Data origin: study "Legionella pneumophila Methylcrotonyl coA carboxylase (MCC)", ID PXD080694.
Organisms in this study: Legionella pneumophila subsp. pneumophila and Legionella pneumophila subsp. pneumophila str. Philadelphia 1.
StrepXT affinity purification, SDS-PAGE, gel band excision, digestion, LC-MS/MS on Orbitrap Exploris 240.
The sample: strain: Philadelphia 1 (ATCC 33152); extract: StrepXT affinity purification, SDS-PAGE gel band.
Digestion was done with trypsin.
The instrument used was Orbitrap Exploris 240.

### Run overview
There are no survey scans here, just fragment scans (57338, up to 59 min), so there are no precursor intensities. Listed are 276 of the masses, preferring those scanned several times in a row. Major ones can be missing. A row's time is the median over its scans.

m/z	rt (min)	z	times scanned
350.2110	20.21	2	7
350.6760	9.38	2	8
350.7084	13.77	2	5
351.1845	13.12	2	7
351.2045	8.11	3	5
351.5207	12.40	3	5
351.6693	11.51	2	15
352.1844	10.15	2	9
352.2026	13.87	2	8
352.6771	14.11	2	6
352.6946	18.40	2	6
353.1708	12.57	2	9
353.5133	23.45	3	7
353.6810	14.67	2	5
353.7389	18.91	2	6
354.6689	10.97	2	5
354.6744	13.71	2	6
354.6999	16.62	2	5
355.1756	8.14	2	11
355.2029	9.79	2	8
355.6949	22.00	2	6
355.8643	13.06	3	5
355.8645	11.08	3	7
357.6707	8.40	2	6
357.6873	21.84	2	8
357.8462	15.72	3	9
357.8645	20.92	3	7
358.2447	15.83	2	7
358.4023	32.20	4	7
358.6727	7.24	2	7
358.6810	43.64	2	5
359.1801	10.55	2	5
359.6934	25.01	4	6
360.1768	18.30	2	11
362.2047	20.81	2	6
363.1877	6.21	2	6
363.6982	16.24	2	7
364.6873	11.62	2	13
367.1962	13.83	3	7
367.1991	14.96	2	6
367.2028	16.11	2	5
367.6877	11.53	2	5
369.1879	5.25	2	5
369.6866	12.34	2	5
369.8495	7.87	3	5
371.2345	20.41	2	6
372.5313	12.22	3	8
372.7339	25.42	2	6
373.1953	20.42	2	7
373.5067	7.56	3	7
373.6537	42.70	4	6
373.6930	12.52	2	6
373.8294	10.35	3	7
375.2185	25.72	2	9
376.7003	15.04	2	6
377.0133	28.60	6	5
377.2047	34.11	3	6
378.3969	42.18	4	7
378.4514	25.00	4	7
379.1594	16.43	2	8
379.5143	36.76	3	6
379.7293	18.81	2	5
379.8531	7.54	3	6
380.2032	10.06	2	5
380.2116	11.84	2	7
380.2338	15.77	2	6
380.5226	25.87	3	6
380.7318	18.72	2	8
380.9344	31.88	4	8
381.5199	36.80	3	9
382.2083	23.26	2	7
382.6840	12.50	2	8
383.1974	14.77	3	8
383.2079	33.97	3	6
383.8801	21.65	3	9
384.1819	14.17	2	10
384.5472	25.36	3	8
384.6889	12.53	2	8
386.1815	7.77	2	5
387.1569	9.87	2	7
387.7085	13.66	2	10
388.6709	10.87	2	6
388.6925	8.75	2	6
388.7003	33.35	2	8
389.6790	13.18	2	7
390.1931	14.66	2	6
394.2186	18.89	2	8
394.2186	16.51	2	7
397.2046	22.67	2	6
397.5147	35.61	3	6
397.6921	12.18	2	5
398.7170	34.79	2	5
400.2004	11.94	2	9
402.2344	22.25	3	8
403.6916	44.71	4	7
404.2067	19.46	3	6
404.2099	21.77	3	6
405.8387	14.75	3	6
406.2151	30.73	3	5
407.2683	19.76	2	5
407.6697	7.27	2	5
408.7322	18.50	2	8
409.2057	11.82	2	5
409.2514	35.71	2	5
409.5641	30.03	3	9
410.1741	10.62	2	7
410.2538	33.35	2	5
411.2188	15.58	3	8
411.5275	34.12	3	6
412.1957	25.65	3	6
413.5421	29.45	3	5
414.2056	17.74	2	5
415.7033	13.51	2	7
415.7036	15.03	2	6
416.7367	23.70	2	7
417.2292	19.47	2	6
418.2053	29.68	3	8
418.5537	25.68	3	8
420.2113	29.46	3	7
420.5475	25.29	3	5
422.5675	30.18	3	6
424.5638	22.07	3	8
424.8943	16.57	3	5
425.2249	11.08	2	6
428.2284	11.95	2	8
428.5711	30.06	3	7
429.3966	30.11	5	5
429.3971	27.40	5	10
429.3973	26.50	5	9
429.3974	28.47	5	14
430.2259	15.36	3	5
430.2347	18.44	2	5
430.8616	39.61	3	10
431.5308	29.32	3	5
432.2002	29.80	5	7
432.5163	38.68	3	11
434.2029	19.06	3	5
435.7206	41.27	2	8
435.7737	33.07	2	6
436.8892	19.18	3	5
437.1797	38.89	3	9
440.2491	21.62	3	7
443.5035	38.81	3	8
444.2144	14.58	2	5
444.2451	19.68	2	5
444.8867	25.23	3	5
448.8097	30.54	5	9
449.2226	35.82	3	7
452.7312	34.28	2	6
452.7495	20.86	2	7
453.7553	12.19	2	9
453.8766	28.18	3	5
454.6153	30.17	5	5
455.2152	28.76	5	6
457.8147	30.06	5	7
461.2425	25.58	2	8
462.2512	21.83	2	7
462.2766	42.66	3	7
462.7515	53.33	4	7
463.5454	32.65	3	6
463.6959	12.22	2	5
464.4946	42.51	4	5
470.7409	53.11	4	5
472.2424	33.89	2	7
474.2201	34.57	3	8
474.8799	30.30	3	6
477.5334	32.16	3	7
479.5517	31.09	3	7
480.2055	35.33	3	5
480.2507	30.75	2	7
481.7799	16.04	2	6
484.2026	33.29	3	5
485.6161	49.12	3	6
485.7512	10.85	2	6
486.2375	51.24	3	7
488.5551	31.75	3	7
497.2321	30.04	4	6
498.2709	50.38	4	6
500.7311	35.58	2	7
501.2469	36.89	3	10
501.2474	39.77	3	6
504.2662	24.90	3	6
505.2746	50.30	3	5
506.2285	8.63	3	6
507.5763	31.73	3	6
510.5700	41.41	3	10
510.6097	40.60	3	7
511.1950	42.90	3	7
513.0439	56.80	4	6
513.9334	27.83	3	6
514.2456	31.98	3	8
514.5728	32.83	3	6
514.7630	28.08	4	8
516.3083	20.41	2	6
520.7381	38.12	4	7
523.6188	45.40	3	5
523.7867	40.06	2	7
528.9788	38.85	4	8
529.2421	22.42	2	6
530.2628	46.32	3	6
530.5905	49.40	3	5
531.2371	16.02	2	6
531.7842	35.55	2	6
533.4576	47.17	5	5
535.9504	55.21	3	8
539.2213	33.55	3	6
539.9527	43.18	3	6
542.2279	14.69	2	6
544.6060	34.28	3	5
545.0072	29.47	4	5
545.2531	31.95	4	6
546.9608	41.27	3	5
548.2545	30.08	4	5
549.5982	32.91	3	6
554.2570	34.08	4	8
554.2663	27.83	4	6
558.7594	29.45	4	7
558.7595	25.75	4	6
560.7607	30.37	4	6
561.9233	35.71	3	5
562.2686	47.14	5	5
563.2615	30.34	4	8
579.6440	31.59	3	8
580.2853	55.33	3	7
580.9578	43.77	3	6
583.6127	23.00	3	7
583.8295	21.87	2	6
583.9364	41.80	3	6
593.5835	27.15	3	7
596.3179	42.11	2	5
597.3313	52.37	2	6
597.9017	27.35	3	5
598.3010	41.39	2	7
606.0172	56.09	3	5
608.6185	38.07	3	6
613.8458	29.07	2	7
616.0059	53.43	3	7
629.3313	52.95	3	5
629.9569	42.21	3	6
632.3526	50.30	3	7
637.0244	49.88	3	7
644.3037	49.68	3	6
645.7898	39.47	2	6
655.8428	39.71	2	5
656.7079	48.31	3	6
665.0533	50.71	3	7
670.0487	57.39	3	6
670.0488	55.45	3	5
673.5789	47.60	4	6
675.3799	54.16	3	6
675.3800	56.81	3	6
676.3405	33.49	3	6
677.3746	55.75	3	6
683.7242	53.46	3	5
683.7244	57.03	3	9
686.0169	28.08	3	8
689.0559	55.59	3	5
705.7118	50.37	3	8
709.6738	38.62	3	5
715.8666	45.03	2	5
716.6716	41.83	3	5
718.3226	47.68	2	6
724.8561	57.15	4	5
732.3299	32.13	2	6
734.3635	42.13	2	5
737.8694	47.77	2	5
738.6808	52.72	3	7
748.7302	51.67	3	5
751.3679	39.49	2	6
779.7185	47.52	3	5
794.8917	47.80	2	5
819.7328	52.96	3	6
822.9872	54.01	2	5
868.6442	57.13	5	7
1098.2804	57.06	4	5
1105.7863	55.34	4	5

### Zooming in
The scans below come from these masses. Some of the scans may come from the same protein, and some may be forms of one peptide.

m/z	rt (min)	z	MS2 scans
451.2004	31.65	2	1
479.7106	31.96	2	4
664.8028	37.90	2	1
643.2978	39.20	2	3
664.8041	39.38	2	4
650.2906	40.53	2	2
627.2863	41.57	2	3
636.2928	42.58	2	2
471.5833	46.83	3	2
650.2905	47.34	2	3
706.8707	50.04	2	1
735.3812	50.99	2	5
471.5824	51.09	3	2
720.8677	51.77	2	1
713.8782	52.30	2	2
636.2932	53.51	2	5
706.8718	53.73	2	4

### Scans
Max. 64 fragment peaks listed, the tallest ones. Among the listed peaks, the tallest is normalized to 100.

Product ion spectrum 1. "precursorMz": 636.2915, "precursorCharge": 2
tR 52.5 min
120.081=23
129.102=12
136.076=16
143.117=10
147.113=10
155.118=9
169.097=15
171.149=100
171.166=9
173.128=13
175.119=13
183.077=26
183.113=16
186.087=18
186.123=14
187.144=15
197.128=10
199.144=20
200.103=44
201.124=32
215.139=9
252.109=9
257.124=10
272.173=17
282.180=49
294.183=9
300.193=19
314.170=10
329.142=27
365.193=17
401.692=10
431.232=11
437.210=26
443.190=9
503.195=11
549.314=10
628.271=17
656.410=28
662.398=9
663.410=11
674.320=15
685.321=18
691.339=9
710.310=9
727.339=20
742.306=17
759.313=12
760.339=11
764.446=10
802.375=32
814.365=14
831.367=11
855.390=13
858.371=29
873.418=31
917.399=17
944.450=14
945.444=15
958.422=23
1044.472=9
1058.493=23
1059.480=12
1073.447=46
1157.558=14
Putative peptide: VVDGSEFDEFK
Est. probability: 99%
Protein: Propionyl CoA carboxylase beta subunit (lpg1827, Q5ZUH1)
Peak annotations:
F immonium 120.081
y1-H2O 129.102
y1 147.113
a2 171.149
b2 199.144
y2 294.183
b3 314.170
y5 685.321
y6 814.365
b8-H2O 831.367
y8 958.422
y9 1073.447

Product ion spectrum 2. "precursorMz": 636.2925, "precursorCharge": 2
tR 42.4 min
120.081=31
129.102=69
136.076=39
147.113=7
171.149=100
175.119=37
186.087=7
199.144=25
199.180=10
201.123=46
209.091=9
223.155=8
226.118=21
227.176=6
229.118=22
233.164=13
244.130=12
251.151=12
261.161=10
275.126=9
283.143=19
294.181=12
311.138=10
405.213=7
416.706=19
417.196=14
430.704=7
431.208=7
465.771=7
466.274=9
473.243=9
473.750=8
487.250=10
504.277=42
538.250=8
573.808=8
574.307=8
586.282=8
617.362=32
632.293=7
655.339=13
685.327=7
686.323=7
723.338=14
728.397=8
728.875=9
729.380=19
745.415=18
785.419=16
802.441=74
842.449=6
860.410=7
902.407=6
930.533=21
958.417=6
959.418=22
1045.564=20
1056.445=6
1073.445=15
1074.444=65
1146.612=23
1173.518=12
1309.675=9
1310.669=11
Same precursor as scan 1, but 10 min earlier. Recurring here: that scan's b2, y1, y2, y5, y8 and y9.
Putative peptide: VVDGSEFDEFK
Est. probability: 99%
Protein: Propionyl CoA carboxylase beta subunit (lpg1827, Q5ZUH1)
Peak annotations:
F immonium 120.081
y1-H2O 129.102
y1 147.113
a2 171.149
b2 199.144
y2 294.181
y3-H2O 405.213
y4 538.250
y5 685.327
y8 958.417
y9 1073.445
Apparently also in the isolation window: VENKDHHLIFYTDKGQLSIER/4 at m/z 636.33, with y1 175.119, b2 229.118, y4 504.277, b5 586.282, y5 617.362, b6 723.338, y7 802.441, y8 930.533, y9 1045.564, y10 1146.612, y11 1309.675

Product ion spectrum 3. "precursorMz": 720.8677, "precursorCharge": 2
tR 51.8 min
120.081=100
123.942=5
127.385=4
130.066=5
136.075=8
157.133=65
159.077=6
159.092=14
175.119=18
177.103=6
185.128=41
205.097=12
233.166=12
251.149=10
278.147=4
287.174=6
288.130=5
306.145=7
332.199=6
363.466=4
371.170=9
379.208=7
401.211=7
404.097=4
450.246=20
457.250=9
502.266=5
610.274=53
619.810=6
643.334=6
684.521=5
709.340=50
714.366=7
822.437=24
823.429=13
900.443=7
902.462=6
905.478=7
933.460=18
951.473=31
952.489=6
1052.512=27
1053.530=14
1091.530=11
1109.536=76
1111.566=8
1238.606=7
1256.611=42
Putative peptide: ALFGTT[+27.9949]LVC[+57.0215]GFAR
Est. probability: 90%
Protein: Propionyl CoA carboxylase beta subunit (lpg1827, Q5ZUH1)
Peak annotations:
F immonium 120.081
a2 157.133
int(GT) 159.077
y1 175.119
int(FG-CO) 177.103
b2 185.128
int(FG) 205.097
int(FGT) 306.145
b3 332.199
y4 450.246
y5 610.274
y11-H2O++ 619.810
y6 709.340
y7 822.437
y8-H2O 933.460
y8 951.473
y9 1052.512
y10-H2O 1091.530
y10 1109.536
y11-H2O 1238.606
y11 1256.611

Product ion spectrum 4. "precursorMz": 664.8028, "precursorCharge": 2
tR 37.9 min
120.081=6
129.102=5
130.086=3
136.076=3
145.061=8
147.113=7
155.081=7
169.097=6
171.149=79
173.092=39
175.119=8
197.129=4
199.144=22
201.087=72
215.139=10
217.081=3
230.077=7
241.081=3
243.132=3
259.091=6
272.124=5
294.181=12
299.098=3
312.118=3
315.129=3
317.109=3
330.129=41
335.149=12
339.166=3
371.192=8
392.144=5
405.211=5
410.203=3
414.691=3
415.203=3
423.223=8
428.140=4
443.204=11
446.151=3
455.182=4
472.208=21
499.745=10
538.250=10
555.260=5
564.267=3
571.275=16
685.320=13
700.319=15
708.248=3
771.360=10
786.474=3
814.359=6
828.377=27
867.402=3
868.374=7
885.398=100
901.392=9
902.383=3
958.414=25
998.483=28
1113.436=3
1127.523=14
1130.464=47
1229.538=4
Compared with scan 2, this peptide measures about 57.02 Da heavier. Recurring here: that scan's b2, y1, y2, y4, y5 and y8. Shifted by that mass: scan 2's y9 to 1130.464.
Putative peptide: VVD[+57.0215]GSEFDEFK
Est. probability: 90%
Protein: Propionyl CoA carboxylase beta subunit (lpg1827, Q5ZUH1)
Peak annotations:
F immonium 120.081
y1-H2O 129.102
y1-NH3 130.086
y1 147.113
a2 171.149
b2 199.144
y2 294.181
int(D[+57.0215]GS-H2O) 299.098
int(D[+57.0215]GS) 317.109
b3 371.192
int(EFD) 392.144
y3-H2O 405.211
b4-H2O 410.203
y3 423.223
int(D[+57.0215]GSE) 446.151
y4 538.250
y5 685.320
y6 814.359
y7 901.392
y8 958.414
y9-NH3 1113.436
y9 1130.464
y10 1229.538

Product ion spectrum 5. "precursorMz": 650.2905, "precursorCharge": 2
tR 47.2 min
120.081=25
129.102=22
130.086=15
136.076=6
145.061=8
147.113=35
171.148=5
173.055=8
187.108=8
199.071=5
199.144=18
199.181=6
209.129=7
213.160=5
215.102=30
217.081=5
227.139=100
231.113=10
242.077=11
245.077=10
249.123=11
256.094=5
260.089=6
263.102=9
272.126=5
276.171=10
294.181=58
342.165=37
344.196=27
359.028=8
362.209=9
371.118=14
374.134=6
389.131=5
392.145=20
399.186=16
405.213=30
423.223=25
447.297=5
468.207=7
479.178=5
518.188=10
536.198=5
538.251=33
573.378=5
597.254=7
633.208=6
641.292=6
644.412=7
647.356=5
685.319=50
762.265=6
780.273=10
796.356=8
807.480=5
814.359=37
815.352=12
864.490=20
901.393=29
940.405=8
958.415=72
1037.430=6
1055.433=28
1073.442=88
Relative to scan 2, this peptide measures about 28.00 Da heavier. The peaks in common include that scan's y1, y2, y4, y5, y8 and y9. Moved by the same mass: that scan's b2 to 227.139.
Putative peptide: [+27.9949]-VVDGSEFDEFK
Est. probability: 90%
Protein: Propionyl CoA carboxylase beta subunit (lpg1827, Q5ZUH1)
Peak annotations:
F immonium 120.081
y1-H2O 129.102
y1-NH3 130.086
int(GS) 145.061
y1 147.113
int(DG) 173.055
int(VD-CO) 187.108
int(SE-H2O) 199.071
a2 199.144
b2-H2O 209.129
int(VD) 215.102
int(SE) 217.081
b2 227.139
int(DGS-H2O) 242.077
int(DE) 245.077
int(DGS) 260.089
int(FD) 263.102
int(VDG) 272.126
y2-H2O 276.171
y2 294.181
b3 342.165
int(EFD-H2O) 374.134
int(DGSE) 389.131
int(EFD) 392.145
b4 399.186
y3-H2O 405.213
y3 423.223
b5-H2O 468.207
int(SEFD) 479.178
y4 538.251
b6-H2O 597.254
y5 685.319
y6-H2O 796.356
y6 814.359
y7 901.393
y8-H2O 940.405
y8 958.415
y9-H2O 1055.433
y9 1073.442

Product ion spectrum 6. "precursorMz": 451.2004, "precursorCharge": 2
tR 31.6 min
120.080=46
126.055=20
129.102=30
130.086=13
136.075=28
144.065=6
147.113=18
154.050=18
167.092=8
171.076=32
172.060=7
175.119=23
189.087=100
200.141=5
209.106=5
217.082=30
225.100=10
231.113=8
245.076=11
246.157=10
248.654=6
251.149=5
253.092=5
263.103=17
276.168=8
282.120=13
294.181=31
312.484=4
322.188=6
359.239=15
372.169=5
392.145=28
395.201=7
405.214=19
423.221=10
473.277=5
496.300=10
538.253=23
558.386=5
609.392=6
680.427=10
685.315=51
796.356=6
Compared with scan 1, this peptide measures about 370.18 Da lighter. The peaks in common include that scan's y1, y2 and y5.
Putative peptide: SEFDEFK
Est. probability: 99%
Protein: Propionyl CoA carboxylase beta subunit (lpg1827, Q5ZUH1)
Peak annotations:
F immonium 120.080
y1-H2O 129.102
y1-NH3 130.086
y1 147.113
a2 189.087
b2 217.082
int(DE) 245.076
int(FD) 263.103
y2-H2O 276.168
y2 294.181
int(EFD) 392.145
y3-H2O 405.214
y3 423.221
y4 538.253
y5 685.315
y6-H2O 796.356

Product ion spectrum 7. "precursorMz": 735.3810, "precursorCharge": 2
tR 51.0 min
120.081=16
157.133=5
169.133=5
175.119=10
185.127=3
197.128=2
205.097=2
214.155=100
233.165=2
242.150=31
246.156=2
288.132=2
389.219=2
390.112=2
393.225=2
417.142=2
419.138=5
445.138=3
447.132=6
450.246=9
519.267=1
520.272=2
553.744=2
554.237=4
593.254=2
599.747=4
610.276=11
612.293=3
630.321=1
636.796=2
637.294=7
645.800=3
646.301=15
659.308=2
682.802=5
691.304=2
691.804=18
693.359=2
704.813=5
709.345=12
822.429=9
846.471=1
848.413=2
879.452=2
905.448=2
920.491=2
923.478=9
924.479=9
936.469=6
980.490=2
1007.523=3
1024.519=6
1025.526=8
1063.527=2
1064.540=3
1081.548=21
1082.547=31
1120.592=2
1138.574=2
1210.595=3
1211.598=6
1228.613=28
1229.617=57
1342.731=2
Against scan 3, this peptide measures about 29.03 Da heavier. Shared peaks include scan 3's y1, y4, y5, y6 and y7. Shifted by that mass: scan 3's y9 to 1081.548 (y10 here).
Putative peptide: [+57.0215]-ALFGTTLVC[+57.0215]GFAR
Est. probability: 65%
Protein: Propionyl CoA carboxylase beta subunit (lpg1827, Q5ZUH1), if the peptide is right
Peak annotations:
F immonium 120.081
y1 175.119
int(FG) 205.097
a2 214.155
b2 242.150
y2 246.156
b3 389.219
y3 393.225
y4 450.246
y5-NH3 593.254
y5 610.276
b6-H2O 630.321
y6 709.345
y7 822.429
y8 923.478
y8 13C 924.479
y9 1024.519
y10-H2O 1063.527
y10 1081.548
y11-H2O 1210.595
y11-NH3 1211.598
y11 1228.613

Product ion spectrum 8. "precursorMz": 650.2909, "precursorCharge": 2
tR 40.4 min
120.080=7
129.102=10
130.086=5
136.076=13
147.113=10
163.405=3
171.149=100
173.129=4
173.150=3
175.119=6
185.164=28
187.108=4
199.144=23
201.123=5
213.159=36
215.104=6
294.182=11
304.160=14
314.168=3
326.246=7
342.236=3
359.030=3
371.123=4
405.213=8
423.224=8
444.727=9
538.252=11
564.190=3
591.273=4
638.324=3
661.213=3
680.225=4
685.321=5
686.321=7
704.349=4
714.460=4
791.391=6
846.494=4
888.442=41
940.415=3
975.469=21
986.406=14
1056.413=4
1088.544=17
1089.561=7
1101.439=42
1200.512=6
The same precursor as scan 5, but 7 min earlier. A modification may sit on another residue here, which would move the fragments between the two sites. Shared peaks include that scan's y1, y2, y3, y4 and y5.
Putative peptide: VVDGS[+27.9949]EFDEFK
Est. probability: 85%
Protein: Propionyl CoA carboxylase beta subunit (lpg1827, Q5ZUH1)
Peak annotations:
F immonium 120.080
y1-H2O 129.102
y1-NH3 130.086
y1 147.113
a2 171.149
int(VD-CO) 187.108
b2 199.144
int(VD) 215.104
y2 294.182
b3 314.168
y3-H2O 405.213
y3 423.224
y4 538.252
y5 685.321
y8 986.406
y9 1101.439
y10 1200.512

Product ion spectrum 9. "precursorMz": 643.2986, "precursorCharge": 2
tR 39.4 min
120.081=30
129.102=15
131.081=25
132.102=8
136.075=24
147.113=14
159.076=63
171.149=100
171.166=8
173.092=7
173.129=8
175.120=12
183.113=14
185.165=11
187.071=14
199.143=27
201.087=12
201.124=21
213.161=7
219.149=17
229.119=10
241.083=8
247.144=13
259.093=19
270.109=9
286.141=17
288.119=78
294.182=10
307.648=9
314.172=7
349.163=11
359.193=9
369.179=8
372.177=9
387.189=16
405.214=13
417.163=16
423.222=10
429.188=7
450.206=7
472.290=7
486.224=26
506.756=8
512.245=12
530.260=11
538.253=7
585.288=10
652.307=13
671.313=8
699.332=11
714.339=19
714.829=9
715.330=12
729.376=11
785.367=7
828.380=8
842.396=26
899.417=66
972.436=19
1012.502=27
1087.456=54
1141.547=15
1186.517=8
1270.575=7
Putative peptide: none found

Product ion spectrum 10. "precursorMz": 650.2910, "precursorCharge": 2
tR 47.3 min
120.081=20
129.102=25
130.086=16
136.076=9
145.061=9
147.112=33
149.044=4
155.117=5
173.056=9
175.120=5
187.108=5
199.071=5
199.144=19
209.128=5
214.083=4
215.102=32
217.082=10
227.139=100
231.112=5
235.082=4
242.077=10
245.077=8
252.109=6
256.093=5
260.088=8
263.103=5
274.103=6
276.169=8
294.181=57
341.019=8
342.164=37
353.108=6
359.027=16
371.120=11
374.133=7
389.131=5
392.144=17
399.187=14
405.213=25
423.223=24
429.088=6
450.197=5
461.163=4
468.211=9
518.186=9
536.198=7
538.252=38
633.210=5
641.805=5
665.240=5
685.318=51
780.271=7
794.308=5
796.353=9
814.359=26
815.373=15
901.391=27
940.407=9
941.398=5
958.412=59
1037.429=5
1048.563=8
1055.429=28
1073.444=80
The same precursor as scan 8, but 7 min later. A modification may sit on another residue here, which would move the fragments between the two sites. The peaks in common include scan 8's y1, y2, y3, y4 and y5.
Putative peptide: [+27.9949]-VVDGSEFDEFK
Est. probability: 90%
Protein: Propionyl CoA carboxylase beta subunit (lpg1827, Q5ZUH1)
Peak annotations:
F immonium 120.081
y1-H2O 129.102
y1-NH3 130.086
int(GS) 145.061
y1 147.112
int(DG) 173.056
int(VD-CO) 187.108
int(SE-H2O) 199.071
a2 199.144
b2-H2O 209.128
int(VD) 215.102
int(SE) 217.082
b2 227.139
int(DGS-H2O) 242.077
int(DE) 245.077
int(GSE-H2O) 256.093
int(DGS) 260.088
int(FD) 263.103
int(GSE) 274.103
y2-H2O 276.169
y2 294.181
b3 342.164
int(EFD-H2O) 374.133
int(DGSE) 389.131
int(EFD) 392.144
b4 399.187
y3-H2O 405.213
y3 423.223
b5-H2O 468.211
y4 538.252
y5 685.318
y6-H2O 796.353
y6 814.359
y7 901.391
y8-H2O 940.407
y8 958.412
y9-H2O 1055.429
y9 1073.444

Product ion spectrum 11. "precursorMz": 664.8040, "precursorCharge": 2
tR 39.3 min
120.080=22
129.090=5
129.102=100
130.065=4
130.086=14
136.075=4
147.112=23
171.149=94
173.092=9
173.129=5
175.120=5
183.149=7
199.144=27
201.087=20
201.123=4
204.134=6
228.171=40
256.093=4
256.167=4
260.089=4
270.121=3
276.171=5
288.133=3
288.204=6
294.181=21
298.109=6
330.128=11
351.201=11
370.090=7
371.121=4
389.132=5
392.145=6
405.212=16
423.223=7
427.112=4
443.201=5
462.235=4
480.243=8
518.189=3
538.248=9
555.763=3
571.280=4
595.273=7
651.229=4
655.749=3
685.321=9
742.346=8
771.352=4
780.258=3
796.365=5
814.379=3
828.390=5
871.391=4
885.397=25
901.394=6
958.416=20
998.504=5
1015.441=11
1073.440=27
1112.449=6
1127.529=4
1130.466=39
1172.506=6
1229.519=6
Putative peptide: VVDGSE[+57.0215]FDEFK
Est. probability: 30%
Other possibilities: VVDGSEFD[+57.0215]EFK [20%]; VVDGSEFDE[+57.0215]FK [10%]; VVD[+57.0215]GSEFDEFK [10%]
Protein: Propionyl CoA carboxylase beta subunit (lpg1827, Q5ZUH1), if the peptide is right
Peak annotations (best match):
F immonium 120.080
y1-H2O 129.102
y1-NH3 130.086
y1 147.112
a2 171.149
b2 199.144
int(DGS) 260.089
y2-H2O 276.171
y2 294.181
int(FDE) 392.145
y3-H2O 405.212
y3 423.223
y4 538.248
y5 685.321
y6 871.391
y7 958.416
y8 1015.441
y9-H2O 1112.449
y9 1130.466
y10 1229.519

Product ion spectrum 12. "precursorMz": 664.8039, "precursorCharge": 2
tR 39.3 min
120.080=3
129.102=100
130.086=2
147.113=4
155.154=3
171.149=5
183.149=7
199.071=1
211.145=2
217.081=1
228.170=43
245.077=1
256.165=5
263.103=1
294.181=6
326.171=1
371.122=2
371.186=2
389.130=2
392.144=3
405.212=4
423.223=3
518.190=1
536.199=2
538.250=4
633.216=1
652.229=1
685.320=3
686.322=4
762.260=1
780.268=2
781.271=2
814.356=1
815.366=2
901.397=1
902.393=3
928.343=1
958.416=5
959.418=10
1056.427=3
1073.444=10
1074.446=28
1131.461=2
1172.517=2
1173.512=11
The same precursor as scan 4. A modification may sit on another residue here, which would move the fragments between the two sites. Recurring here: that scan's y1, y2, y3, y4, y5, y6, y7 and y8.
Putative peptide: [+57.0215]-VVDGSEFDEFK
Est. probability: 90%
Protein: Propionyl CoA carboxylase beta subunit (lpg1827, Q5ZUH1)
Peak annotations:
F immonium 120.080
a1 129.102
y1-NH3 130.086
y1 147.113
int(SE-H2O) 199.071
int(SE) 217.081
a2 228.170
int(DE) 245.077
b2 256.165
int(FD) 263.103
y2 294.181
int(DGSE) 389.130
int(EFD) 392.144
y3-H2O 405.212
y3 423.223
y4 538.250
y5 685.320
y6 814.356
y7 901.397
y8 958.416
y9 1073.444
y10 1172.517

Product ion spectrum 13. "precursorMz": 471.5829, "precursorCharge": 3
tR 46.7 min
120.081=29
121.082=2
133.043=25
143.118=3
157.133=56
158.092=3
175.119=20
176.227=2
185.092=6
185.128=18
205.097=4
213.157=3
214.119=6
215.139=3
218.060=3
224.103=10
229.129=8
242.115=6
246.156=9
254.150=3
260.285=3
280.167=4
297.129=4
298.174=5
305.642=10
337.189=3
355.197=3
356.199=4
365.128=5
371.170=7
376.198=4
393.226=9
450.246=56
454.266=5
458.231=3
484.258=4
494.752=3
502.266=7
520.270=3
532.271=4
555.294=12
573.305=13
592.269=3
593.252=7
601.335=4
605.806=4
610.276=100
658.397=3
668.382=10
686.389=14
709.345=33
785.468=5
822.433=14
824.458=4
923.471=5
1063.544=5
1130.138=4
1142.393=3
Relative to scan 3, this peptide measures about 27.99 Da lighter. The peaks in common include scan 3's b2, y1, y4, y5, y6 and y7. Moved by the same mass: scan 3's y8 to 923.471.
Putative peptide: ALFGTTLVC[+57.0215]GFAR
Est. probability: 99%
Protein: Propionyl CoA carboxylase beta subunit (lpg1827, Q5ZUH1)
Peak annotations:
F immonium 120.081
F immonium 13C 121.082
C(cam) immonium 133.043
a2 157.133
y1-NH3 158.092
y1 175.119
b2 185.128
int(FG) 205.097
int(TL) 215.139
int(C[+57.0215]G) 218.060
y2-NH3 229.129
y2 246.156
y5-NH3++ 297.129
y5++ 305.642
int(C[+57.0215]GF) 365.128
y3-NH3 376.198
y3 393.226
y4 450.246
y10-H2O++ 532.271
b6-H2O 573.305
y5-NH3 593.252
y11-H2O++ 605.806
y5 610.276
b7-H2O 686.389
y6 709.345
y7 822.433
y8 923.471

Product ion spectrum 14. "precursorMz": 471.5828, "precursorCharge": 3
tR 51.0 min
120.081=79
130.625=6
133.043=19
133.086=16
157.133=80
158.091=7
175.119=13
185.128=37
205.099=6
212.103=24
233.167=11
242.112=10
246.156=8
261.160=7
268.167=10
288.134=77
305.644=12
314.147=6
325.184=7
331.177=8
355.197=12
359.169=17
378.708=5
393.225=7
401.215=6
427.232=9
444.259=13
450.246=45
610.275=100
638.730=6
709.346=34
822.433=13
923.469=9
Same precursor as scan 13, but 4 min later. The peaks in common include scan 13's y2, y3, y4, y5, y5++, y6, y7 and y8.
Putative peptide: ALFGTTLVC[+57.0215]GFAR
Est. probability: 99%
Protein: Propionyl CoA carboxylase beta subunit (lpg1827, Q5ZUH1)
Peak annotations:
F immonium 120.081
C(cam) immonium 133.043
a2 157.133
y1-NH3 158.091
y1 175.119
b2 185.128
int(FG) 205.099
int(LF-CO) 233.167
y2 246.156
int(LF) 261.160
y5++ 305.644
y3 393.225
y4 450.246
y5 610.275
y6 709.346
y7 822.433
y8 923.469

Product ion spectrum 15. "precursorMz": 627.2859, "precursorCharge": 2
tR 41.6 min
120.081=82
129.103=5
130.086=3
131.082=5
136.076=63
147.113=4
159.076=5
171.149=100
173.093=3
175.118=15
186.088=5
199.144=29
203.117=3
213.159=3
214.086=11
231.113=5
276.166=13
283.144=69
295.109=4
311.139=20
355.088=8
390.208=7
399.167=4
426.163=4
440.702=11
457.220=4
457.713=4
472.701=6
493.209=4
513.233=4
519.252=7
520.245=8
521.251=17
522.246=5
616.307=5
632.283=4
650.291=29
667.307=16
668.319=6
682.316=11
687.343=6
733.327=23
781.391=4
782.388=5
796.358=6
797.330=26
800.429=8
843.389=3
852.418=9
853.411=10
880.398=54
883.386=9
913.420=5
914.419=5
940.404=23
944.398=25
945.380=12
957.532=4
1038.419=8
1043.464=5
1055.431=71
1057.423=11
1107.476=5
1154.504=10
Relative to scan 1, the neutral mass is about 18.01 Da lighter. Recurring here: that scan's b2 and y1. Shifted by that mass: that scan's y5 to 667.307, y6 to 796.358, y8 to 940.404, y9 to 1055.431.
Putative peptide: VVDGSEFD[-18.0106]EFK
Est. probability: 55%
Other possibilities: VVDGSEFDE[-18.0106]FK [20%]
Protein: Propionyl CoA carboxylase beta subunit (lpg1827, Q5ZUH1), if the peptide is right
Peak annotations (best match):
F immonium 120.081
y1-H2O 129.103
y1-NH3 130.086
y1 147.113
a2 171.149
b2 199.144
y4 520.245
y5-NH3 650.291
y5 667.307
y6 796.358
y7 883.386
y8 940.404
y9-NH3 1038.419
y9 1055.431
b10 1107.476
y10 1154.504

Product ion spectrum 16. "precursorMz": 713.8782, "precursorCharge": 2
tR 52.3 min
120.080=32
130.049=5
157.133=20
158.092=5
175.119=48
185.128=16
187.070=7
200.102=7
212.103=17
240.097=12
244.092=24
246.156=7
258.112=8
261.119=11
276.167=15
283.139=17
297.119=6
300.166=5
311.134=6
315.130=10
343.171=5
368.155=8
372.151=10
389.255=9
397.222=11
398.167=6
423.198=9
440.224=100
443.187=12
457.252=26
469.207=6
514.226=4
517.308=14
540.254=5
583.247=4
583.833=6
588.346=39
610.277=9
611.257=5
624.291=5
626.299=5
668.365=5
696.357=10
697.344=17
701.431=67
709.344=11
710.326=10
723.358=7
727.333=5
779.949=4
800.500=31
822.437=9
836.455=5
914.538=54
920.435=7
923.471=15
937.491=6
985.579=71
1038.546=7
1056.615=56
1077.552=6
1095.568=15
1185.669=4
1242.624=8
Compared with scan 13, the neutral mass is about 14.01 Da heavier. Recurring here: scan 13's b2, y1 and y2. Moved by the same mass: scan 13's y5 to 624.291, y6 to 723.358, y8 to 937.491.
Putative peptide: ALFGTTLVC[+71.0371]GFAR
Est. probability: 70%
Protein: Propionyl CoA carboxylase beta subunit (lpg1827, Q5ZUH1), if the peptide is right
Peak annotations:
F immonium 120.080
a2 157.133
y1-NH3 158.092
y1 175.119
b2 185.128
y2 246.156
y5 624.291
y6 723.358
y8 937.491
y9 1038.546
y10-H2O 1077.552
y10 1095.568
y11 1242.624

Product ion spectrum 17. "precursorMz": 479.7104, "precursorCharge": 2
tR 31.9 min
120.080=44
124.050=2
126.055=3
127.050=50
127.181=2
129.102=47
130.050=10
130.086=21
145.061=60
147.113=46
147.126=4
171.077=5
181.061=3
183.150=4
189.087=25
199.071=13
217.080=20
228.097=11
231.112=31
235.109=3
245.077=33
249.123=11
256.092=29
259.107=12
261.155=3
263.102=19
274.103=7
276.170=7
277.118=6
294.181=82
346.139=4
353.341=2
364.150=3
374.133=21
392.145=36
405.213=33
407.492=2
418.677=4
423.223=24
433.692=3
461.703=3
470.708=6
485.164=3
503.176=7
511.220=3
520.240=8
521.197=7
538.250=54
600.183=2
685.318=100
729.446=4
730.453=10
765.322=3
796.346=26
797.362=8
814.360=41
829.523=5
Relative to scan 6, the neutral mass is about 57.02 Da heavier. The peaks in common include that scan's y1, y2, y3, y4 and y5. Shifted by that mass: that scan's b2 to 274.103 (b3 here).
Putative peptide: GSEFDEFK
Est. probability: 99%
Protein: Propionyl CoA carboxylase beta subunit (lpg1827, Q5ZUH1)
Peak annotations:
F immonium 120.080
b2-H2O 127.050
y1-H2O 129.102
y1-NH3 130.086
b2 145.061
y1 147.113
int(SE-CO) 189.087
int(SE-H2O) 199.071
int(SE) 217.080
int(FD-CO) 235.109
int(DE) 245.077
int(EF-CO) 249.123
b3-H2O 256.092
int(EF-H2O) 259.107
int(FD) 263.102
b3 274.103
y2-H2O 276.170
int(EF) 277.118
y2 294.181
int(SEF-H2O) 346.139
int(SEF) 364.150
int(EFD-H2O) 374.133
int(EFD) 392.145
y3-H2O 405.213
y3 423.223
prec-H2O++ 470.708
y4-H2O 520.240
y4 538.250
y5 685.318
y6-H2O 796.346
y6 814.360

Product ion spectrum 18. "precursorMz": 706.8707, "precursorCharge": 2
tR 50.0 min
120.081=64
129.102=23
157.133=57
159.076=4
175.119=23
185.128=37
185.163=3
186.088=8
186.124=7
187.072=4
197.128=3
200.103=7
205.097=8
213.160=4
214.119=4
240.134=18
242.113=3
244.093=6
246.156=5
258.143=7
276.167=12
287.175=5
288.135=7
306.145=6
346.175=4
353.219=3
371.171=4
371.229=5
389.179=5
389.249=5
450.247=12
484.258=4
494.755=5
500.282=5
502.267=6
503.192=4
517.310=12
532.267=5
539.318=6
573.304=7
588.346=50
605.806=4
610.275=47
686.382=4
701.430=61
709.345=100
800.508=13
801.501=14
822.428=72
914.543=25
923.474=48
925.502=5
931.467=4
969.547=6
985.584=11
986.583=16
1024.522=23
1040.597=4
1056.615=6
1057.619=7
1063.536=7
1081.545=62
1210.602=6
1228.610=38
Same neutral mass as scan 13, in a different charge state, but 3 min later. The peaks in common include scan 13's b2, y1, y2, y4, y5, y6, y7 and y8.
Putative peptide: ALFGTTLVC[+57.0215]GFAR
Est. probability: 99%
Protein: Propionyl CoA carboxylase beta subunit (lpg1827, Q5ZUH1)
Peak annotations:
F immonium 120.081
a2 157.133
int(GT) 159.076
y1 175.119
b2 185.128
int(LV-CO) 185.163
int(FG) 205.097
int(LV) 213.160
y2 246.156
int(FGT-H2O) 288.135
int(FGT) 306.145
y4 450.247
y10-H2O++ 532.267
b6-H2O 573.304
y11-H2O++ 605.806
y5 610.275
b7-H2O 686.382
y6 709.345
y7 822.428
y8 923.474
y9 1024.522
y10-H2O 1063.536
y10 1081.545
y11-H2O 1210.602
y11 1228.610

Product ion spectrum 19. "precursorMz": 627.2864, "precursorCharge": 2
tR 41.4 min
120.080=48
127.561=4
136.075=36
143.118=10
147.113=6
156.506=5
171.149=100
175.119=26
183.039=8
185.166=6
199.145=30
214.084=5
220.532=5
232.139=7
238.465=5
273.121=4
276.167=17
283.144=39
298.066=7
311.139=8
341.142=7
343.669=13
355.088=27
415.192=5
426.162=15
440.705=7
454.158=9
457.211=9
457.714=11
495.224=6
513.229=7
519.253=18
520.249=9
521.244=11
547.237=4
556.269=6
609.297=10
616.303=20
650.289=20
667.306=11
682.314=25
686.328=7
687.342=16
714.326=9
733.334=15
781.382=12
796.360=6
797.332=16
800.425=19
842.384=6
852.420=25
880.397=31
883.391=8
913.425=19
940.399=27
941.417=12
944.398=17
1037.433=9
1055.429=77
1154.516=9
Against scan 1, this peptide measures about 18.01 Da lighter. Recurring here: that scan's b2 and y1. Moved by the same mass: scan 1's y5 to 667.306, y6 to 796.360, y8 to 940.399, y9 to 1055.429.
Putative peptide: VVDGSEFD[-18.0106]EFK
Est. probability: 55%
Other possibilities: VVDGSEFDE[-18.0106]FK [20%]
Protein: Propionyl CoA carboxylase beta subunit (lpg1827, Q5ZUH1), if the peptide is right
Peak annotations (best match):
F immonium 120.080
y1 147.113
a2 171.149
b2 199.145
y4 520.249
y5-NH3 650.289
y5 667.306
y6 796.360
y7 883.391
y8 940.399
y9-H2O 1037.433
y9 1055.429
y10 1154.516

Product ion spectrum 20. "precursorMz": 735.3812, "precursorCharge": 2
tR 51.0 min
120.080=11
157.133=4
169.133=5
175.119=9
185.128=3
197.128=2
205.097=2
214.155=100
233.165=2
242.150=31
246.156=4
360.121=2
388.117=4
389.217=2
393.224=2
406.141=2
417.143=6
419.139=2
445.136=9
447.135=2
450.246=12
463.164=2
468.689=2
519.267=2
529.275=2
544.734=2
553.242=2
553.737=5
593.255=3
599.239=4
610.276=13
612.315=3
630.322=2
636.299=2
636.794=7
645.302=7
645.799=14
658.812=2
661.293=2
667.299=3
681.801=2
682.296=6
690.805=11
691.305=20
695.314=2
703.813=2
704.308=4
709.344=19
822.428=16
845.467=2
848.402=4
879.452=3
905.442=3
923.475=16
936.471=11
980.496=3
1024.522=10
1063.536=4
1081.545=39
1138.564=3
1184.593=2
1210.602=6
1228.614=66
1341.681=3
Compared with scan 13, the neutral mass is about 57.02 Da heavier. Recurring here: scan 13's y1, y2, y3, y4, y5, y6, y7 and y8. Moved by the same mass: scan 13's b2 to 242.150.
Putative peptide: [+57.0215]-ALFGTTLVC[+57.0215]GFAR
Est. probability: 65%
Protein: Propionyl CoA carboxylase beta subunit (lpg1827, Q5ZUH1), if the peptide is right
Peak annotations:
F immonium 120.080
y1 175.119
int(FG) 205.097
a2 214.155
b2 242.150
y2 246.156
b3 389.217
y3 393.224
y4 450.246
b5-H2O 529.275
y5-NH3 593.255
y5 610.276
b6-H2O 630.322
y6 709.344
y7 822.428
y8 923.475
y9 1024.522
y10-H2O 1063.536
y10 1081.545
y11-H2O 1210.602
y11 1228.614

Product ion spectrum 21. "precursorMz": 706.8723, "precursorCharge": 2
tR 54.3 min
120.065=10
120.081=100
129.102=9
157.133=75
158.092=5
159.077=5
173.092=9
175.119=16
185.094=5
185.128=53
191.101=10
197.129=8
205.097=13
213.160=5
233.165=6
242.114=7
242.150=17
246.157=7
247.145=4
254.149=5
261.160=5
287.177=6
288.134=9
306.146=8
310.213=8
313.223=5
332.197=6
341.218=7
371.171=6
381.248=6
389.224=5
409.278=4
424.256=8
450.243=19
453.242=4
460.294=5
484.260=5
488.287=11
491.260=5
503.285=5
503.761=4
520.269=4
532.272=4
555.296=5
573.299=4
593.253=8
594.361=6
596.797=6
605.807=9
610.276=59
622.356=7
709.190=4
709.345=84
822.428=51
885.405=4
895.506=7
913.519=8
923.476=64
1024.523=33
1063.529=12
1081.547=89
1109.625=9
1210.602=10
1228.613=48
The same neutral mass as scan 13, at another charge, but 8 min later. The peaks in common include scan 13's b2, y1, y2, y4, y5, y6, y7 and y8.
Putative peptide: ALFGTTLVC[+57.0215]GFAR
Est. probability: 99%
Protein: Propionyl CoA carboxylase beta subunit (lpg1827, Q5ZUH1)
Peak annotations:
F immonium 120.081
a2 157.133
y1-NH3 158.092
int(GT) 159.077
y1 175.119
b2 185.128
int(FG) 205.097
int(LV) 213.160
int(LF-CO) 233.165
y2 246.157
int(LF) 261.160
int(FGT-H2O) 288.134
int(FGT) 306.146
b3 332.197
y4 450.243
y9-H2O++ 503.761
y10-H2O++ 532.272
b6-H2O 573.299
y5-NH3 593.253
y11-H2O++ 605.807
y5 610.276
y6 709.345
y7 822.428
y8 923.476
y9 1024.523
y10-H2O 1063.529
y10 1081.547
y11-H2O 1210.602
y11 1228.613

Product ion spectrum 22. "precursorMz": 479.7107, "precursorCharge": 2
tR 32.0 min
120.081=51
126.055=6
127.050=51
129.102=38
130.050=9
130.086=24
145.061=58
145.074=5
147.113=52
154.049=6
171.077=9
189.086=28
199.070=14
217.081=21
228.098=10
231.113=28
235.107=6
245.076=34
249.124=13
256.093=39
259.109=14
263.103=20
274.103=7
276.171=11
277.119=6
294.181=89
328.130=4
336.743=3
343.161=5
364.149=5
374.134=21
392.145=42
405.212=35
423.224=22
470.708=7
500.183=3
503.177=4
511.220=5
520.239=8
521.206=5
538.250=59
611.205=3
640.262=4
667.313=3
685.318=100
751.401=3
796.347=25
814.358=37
The same precursor as scan 17 and at about the same time. The peaks in common include scan 17's b2, b3, y1, y2, y3, y4, y5 and y6.
Putative peptide: GSEFDEFK
Est. probability: 99%
Protein: Propionyl CoA carboxylase beta subunit (lpg1827, Q5ZUH1)
Peak annotations:
F immonium 120.081
b2-H2O 127.050
y1-H2O 129.102
y1-NH3 130.086
b2 145.061
y1 147.113
int(SE-CO) 189.086
int(SE-H2O) 199.070
int(SE) 217.081
int(FD-CO) 235.107
int(DE) 245.076
int(EF-CO) 249.124
b3-H2O 256.093
int(EF-H2O) 259.109
int(FD) 263.103
b3 274.103
y2-H2O 276.171
int(EF) 277.119
y2 294.181
y5++ 343.161
int(SEF) 364.149
int(EFD-H2O) 374.134
int(EFD) 392.145
y3-H2O 405.212
y3 423.224
prec-H2O++ 470.708
y4-H2O 520.239
y4 538.250
y5-H2O 667.313
y5 685.318
y6-H2O 796.347
y6 814.358

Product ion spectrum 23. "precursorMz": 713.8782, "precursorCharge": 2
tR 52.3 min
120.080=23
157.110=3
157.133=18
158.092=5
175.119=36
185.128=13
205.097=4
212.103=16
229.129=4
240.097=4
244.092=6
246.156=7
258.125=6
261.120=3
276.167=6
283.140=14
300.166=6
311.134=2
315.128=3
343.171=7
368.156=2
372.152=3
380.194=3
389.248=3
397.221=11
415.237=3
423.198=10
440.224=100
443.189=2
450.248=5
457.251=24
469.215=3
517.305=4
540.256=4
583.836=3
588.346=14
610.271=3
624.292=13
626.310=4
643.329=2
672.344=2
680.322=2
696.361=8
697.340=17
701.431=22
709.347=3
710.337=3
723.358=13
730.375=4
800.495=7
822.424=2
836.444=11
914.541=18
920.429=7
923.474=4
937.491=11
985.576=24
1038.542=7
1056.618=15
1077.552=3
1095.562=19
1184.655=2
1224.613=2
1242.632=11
Against scan 21, the neutral mass is about 14.01 Da heavier. The peaks in common include scan 21's b2, y1, y2 and y4. Shifted by that mass: that scan's y5 to 624.292, y6 to 723.358, y7 to 836.444, y8 to 937.491, y9 to 1038.542.
Putative peptide: ALFGTTLVC[+71.0371]GFAR
Est. probability: 90%
Protein: Propionyl CoA carboxylase beta subunit (lpg1827, Q5ZUH1)
Peak annotations:
F immonium 120.080
y1-H2O 157.110
a2 157.133
y1-NH3 158.092
y1 175.119
b2 185.128
y2-NH3 229.129
y2 246.156
y4 450.248
y5 624.292
y6 723.358
y7 836.444
y8 937.491
y9 1038.542
y10-H2O 1077.552
y10 1095.562
y11-H2O 1224.613
y11 1242.632

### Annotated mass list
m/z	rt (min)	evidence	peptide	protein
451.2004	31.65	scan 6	SEFDEFK	Propionyl CoA carboxylase beta subunit (Q5ZUH1)
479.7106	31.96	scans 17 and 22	GSEFDEFK	Propionyl CoA carboxylase beta subunit (Q5ZUH1)
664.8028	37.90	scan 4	VVD[+57.0215]GSEFDEFK	Propionyl CoA carboxylase beta subunit (Q5ZUH1)
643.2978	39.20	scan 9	unassigned	-
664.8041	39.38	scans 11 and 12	[+57.0215]-VVDGSEFDEFK	Propionyl CoA carboxylase beta subunit (Q5ZUH1)
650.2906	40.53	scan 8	VVDGS[+27.9949]EFDEFK	Propionyl CoA carboxylase beta subunit (Q5ZUH1)
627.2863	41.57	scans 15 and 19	VVDGSEFD[-18.0106]EFK (uncertain)	Propionyl CoA carboxylase beta subunit (Q5ZUH1), if the peptide is right
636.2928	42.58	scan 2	VVDGSEFDEFK	Propionyl CoA carboxylase beta subunit (Q5ZUH1)
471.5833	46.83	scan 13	ALFGTTLVC[+57.0215]GFAR	Propionyl CoA carboxylase beta subunit (Q5ZUH1)
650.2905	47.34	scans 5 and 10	[+27.9949]-VVDGSEFDEFK	Propionyl CoA carboxylase beta subunit (Q5ZUH1)
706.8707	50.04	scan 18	ALFGTTLVC[+57.0215]GFAR	Propionyl CoA carboxylase beta subunit (Q5ZUH1)
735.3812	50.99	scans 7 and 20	[+57.0215]-ALFGTTLVC[+57.0215]GFAR (uncertain)	Propionyl CoA carboxylase beta subunit (Q5ZUH1), if the peptide is right
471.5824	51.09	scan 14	ALFGTTLVC[+57.0215]GFAR	Propionyl CoA carboxylase beta subunit (Q5ZUH1)
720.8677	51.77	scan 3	ALFGTT[+27.9949]LVC[+57.0215]GFAR	Propionyl CoA carboxylase beta subunit (Q5ZUH1)
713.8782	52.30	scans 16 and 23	ALFGTTLVC[+71.0371]GFAR	Propionyl CoA carboxylase beta subunit (Q5ZUH1)
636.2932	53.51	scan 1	VVDGSEFDEFK	Propionyl CoA carboxylase beta subunit (Q5ZUH1)
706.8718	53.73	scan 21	ALFGTTLVC[+57.0215]GFAR	Propionyl CoA carboxylase beta subunit (Q5ZUH1)

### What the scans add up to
- Scans 1, 2, 3, 4, 5, 6, 8, 10, 12, 13, 14, 17, 18, 21, 22 and 23: 4 peptides of Propionyl CoA carboxylase beta subunit (lpg1827, Q5ZUH1). These scans cover residues 310-333 of its 535 residues. Scans 7, 11, 15, 16, 19 and 20 may belong here too.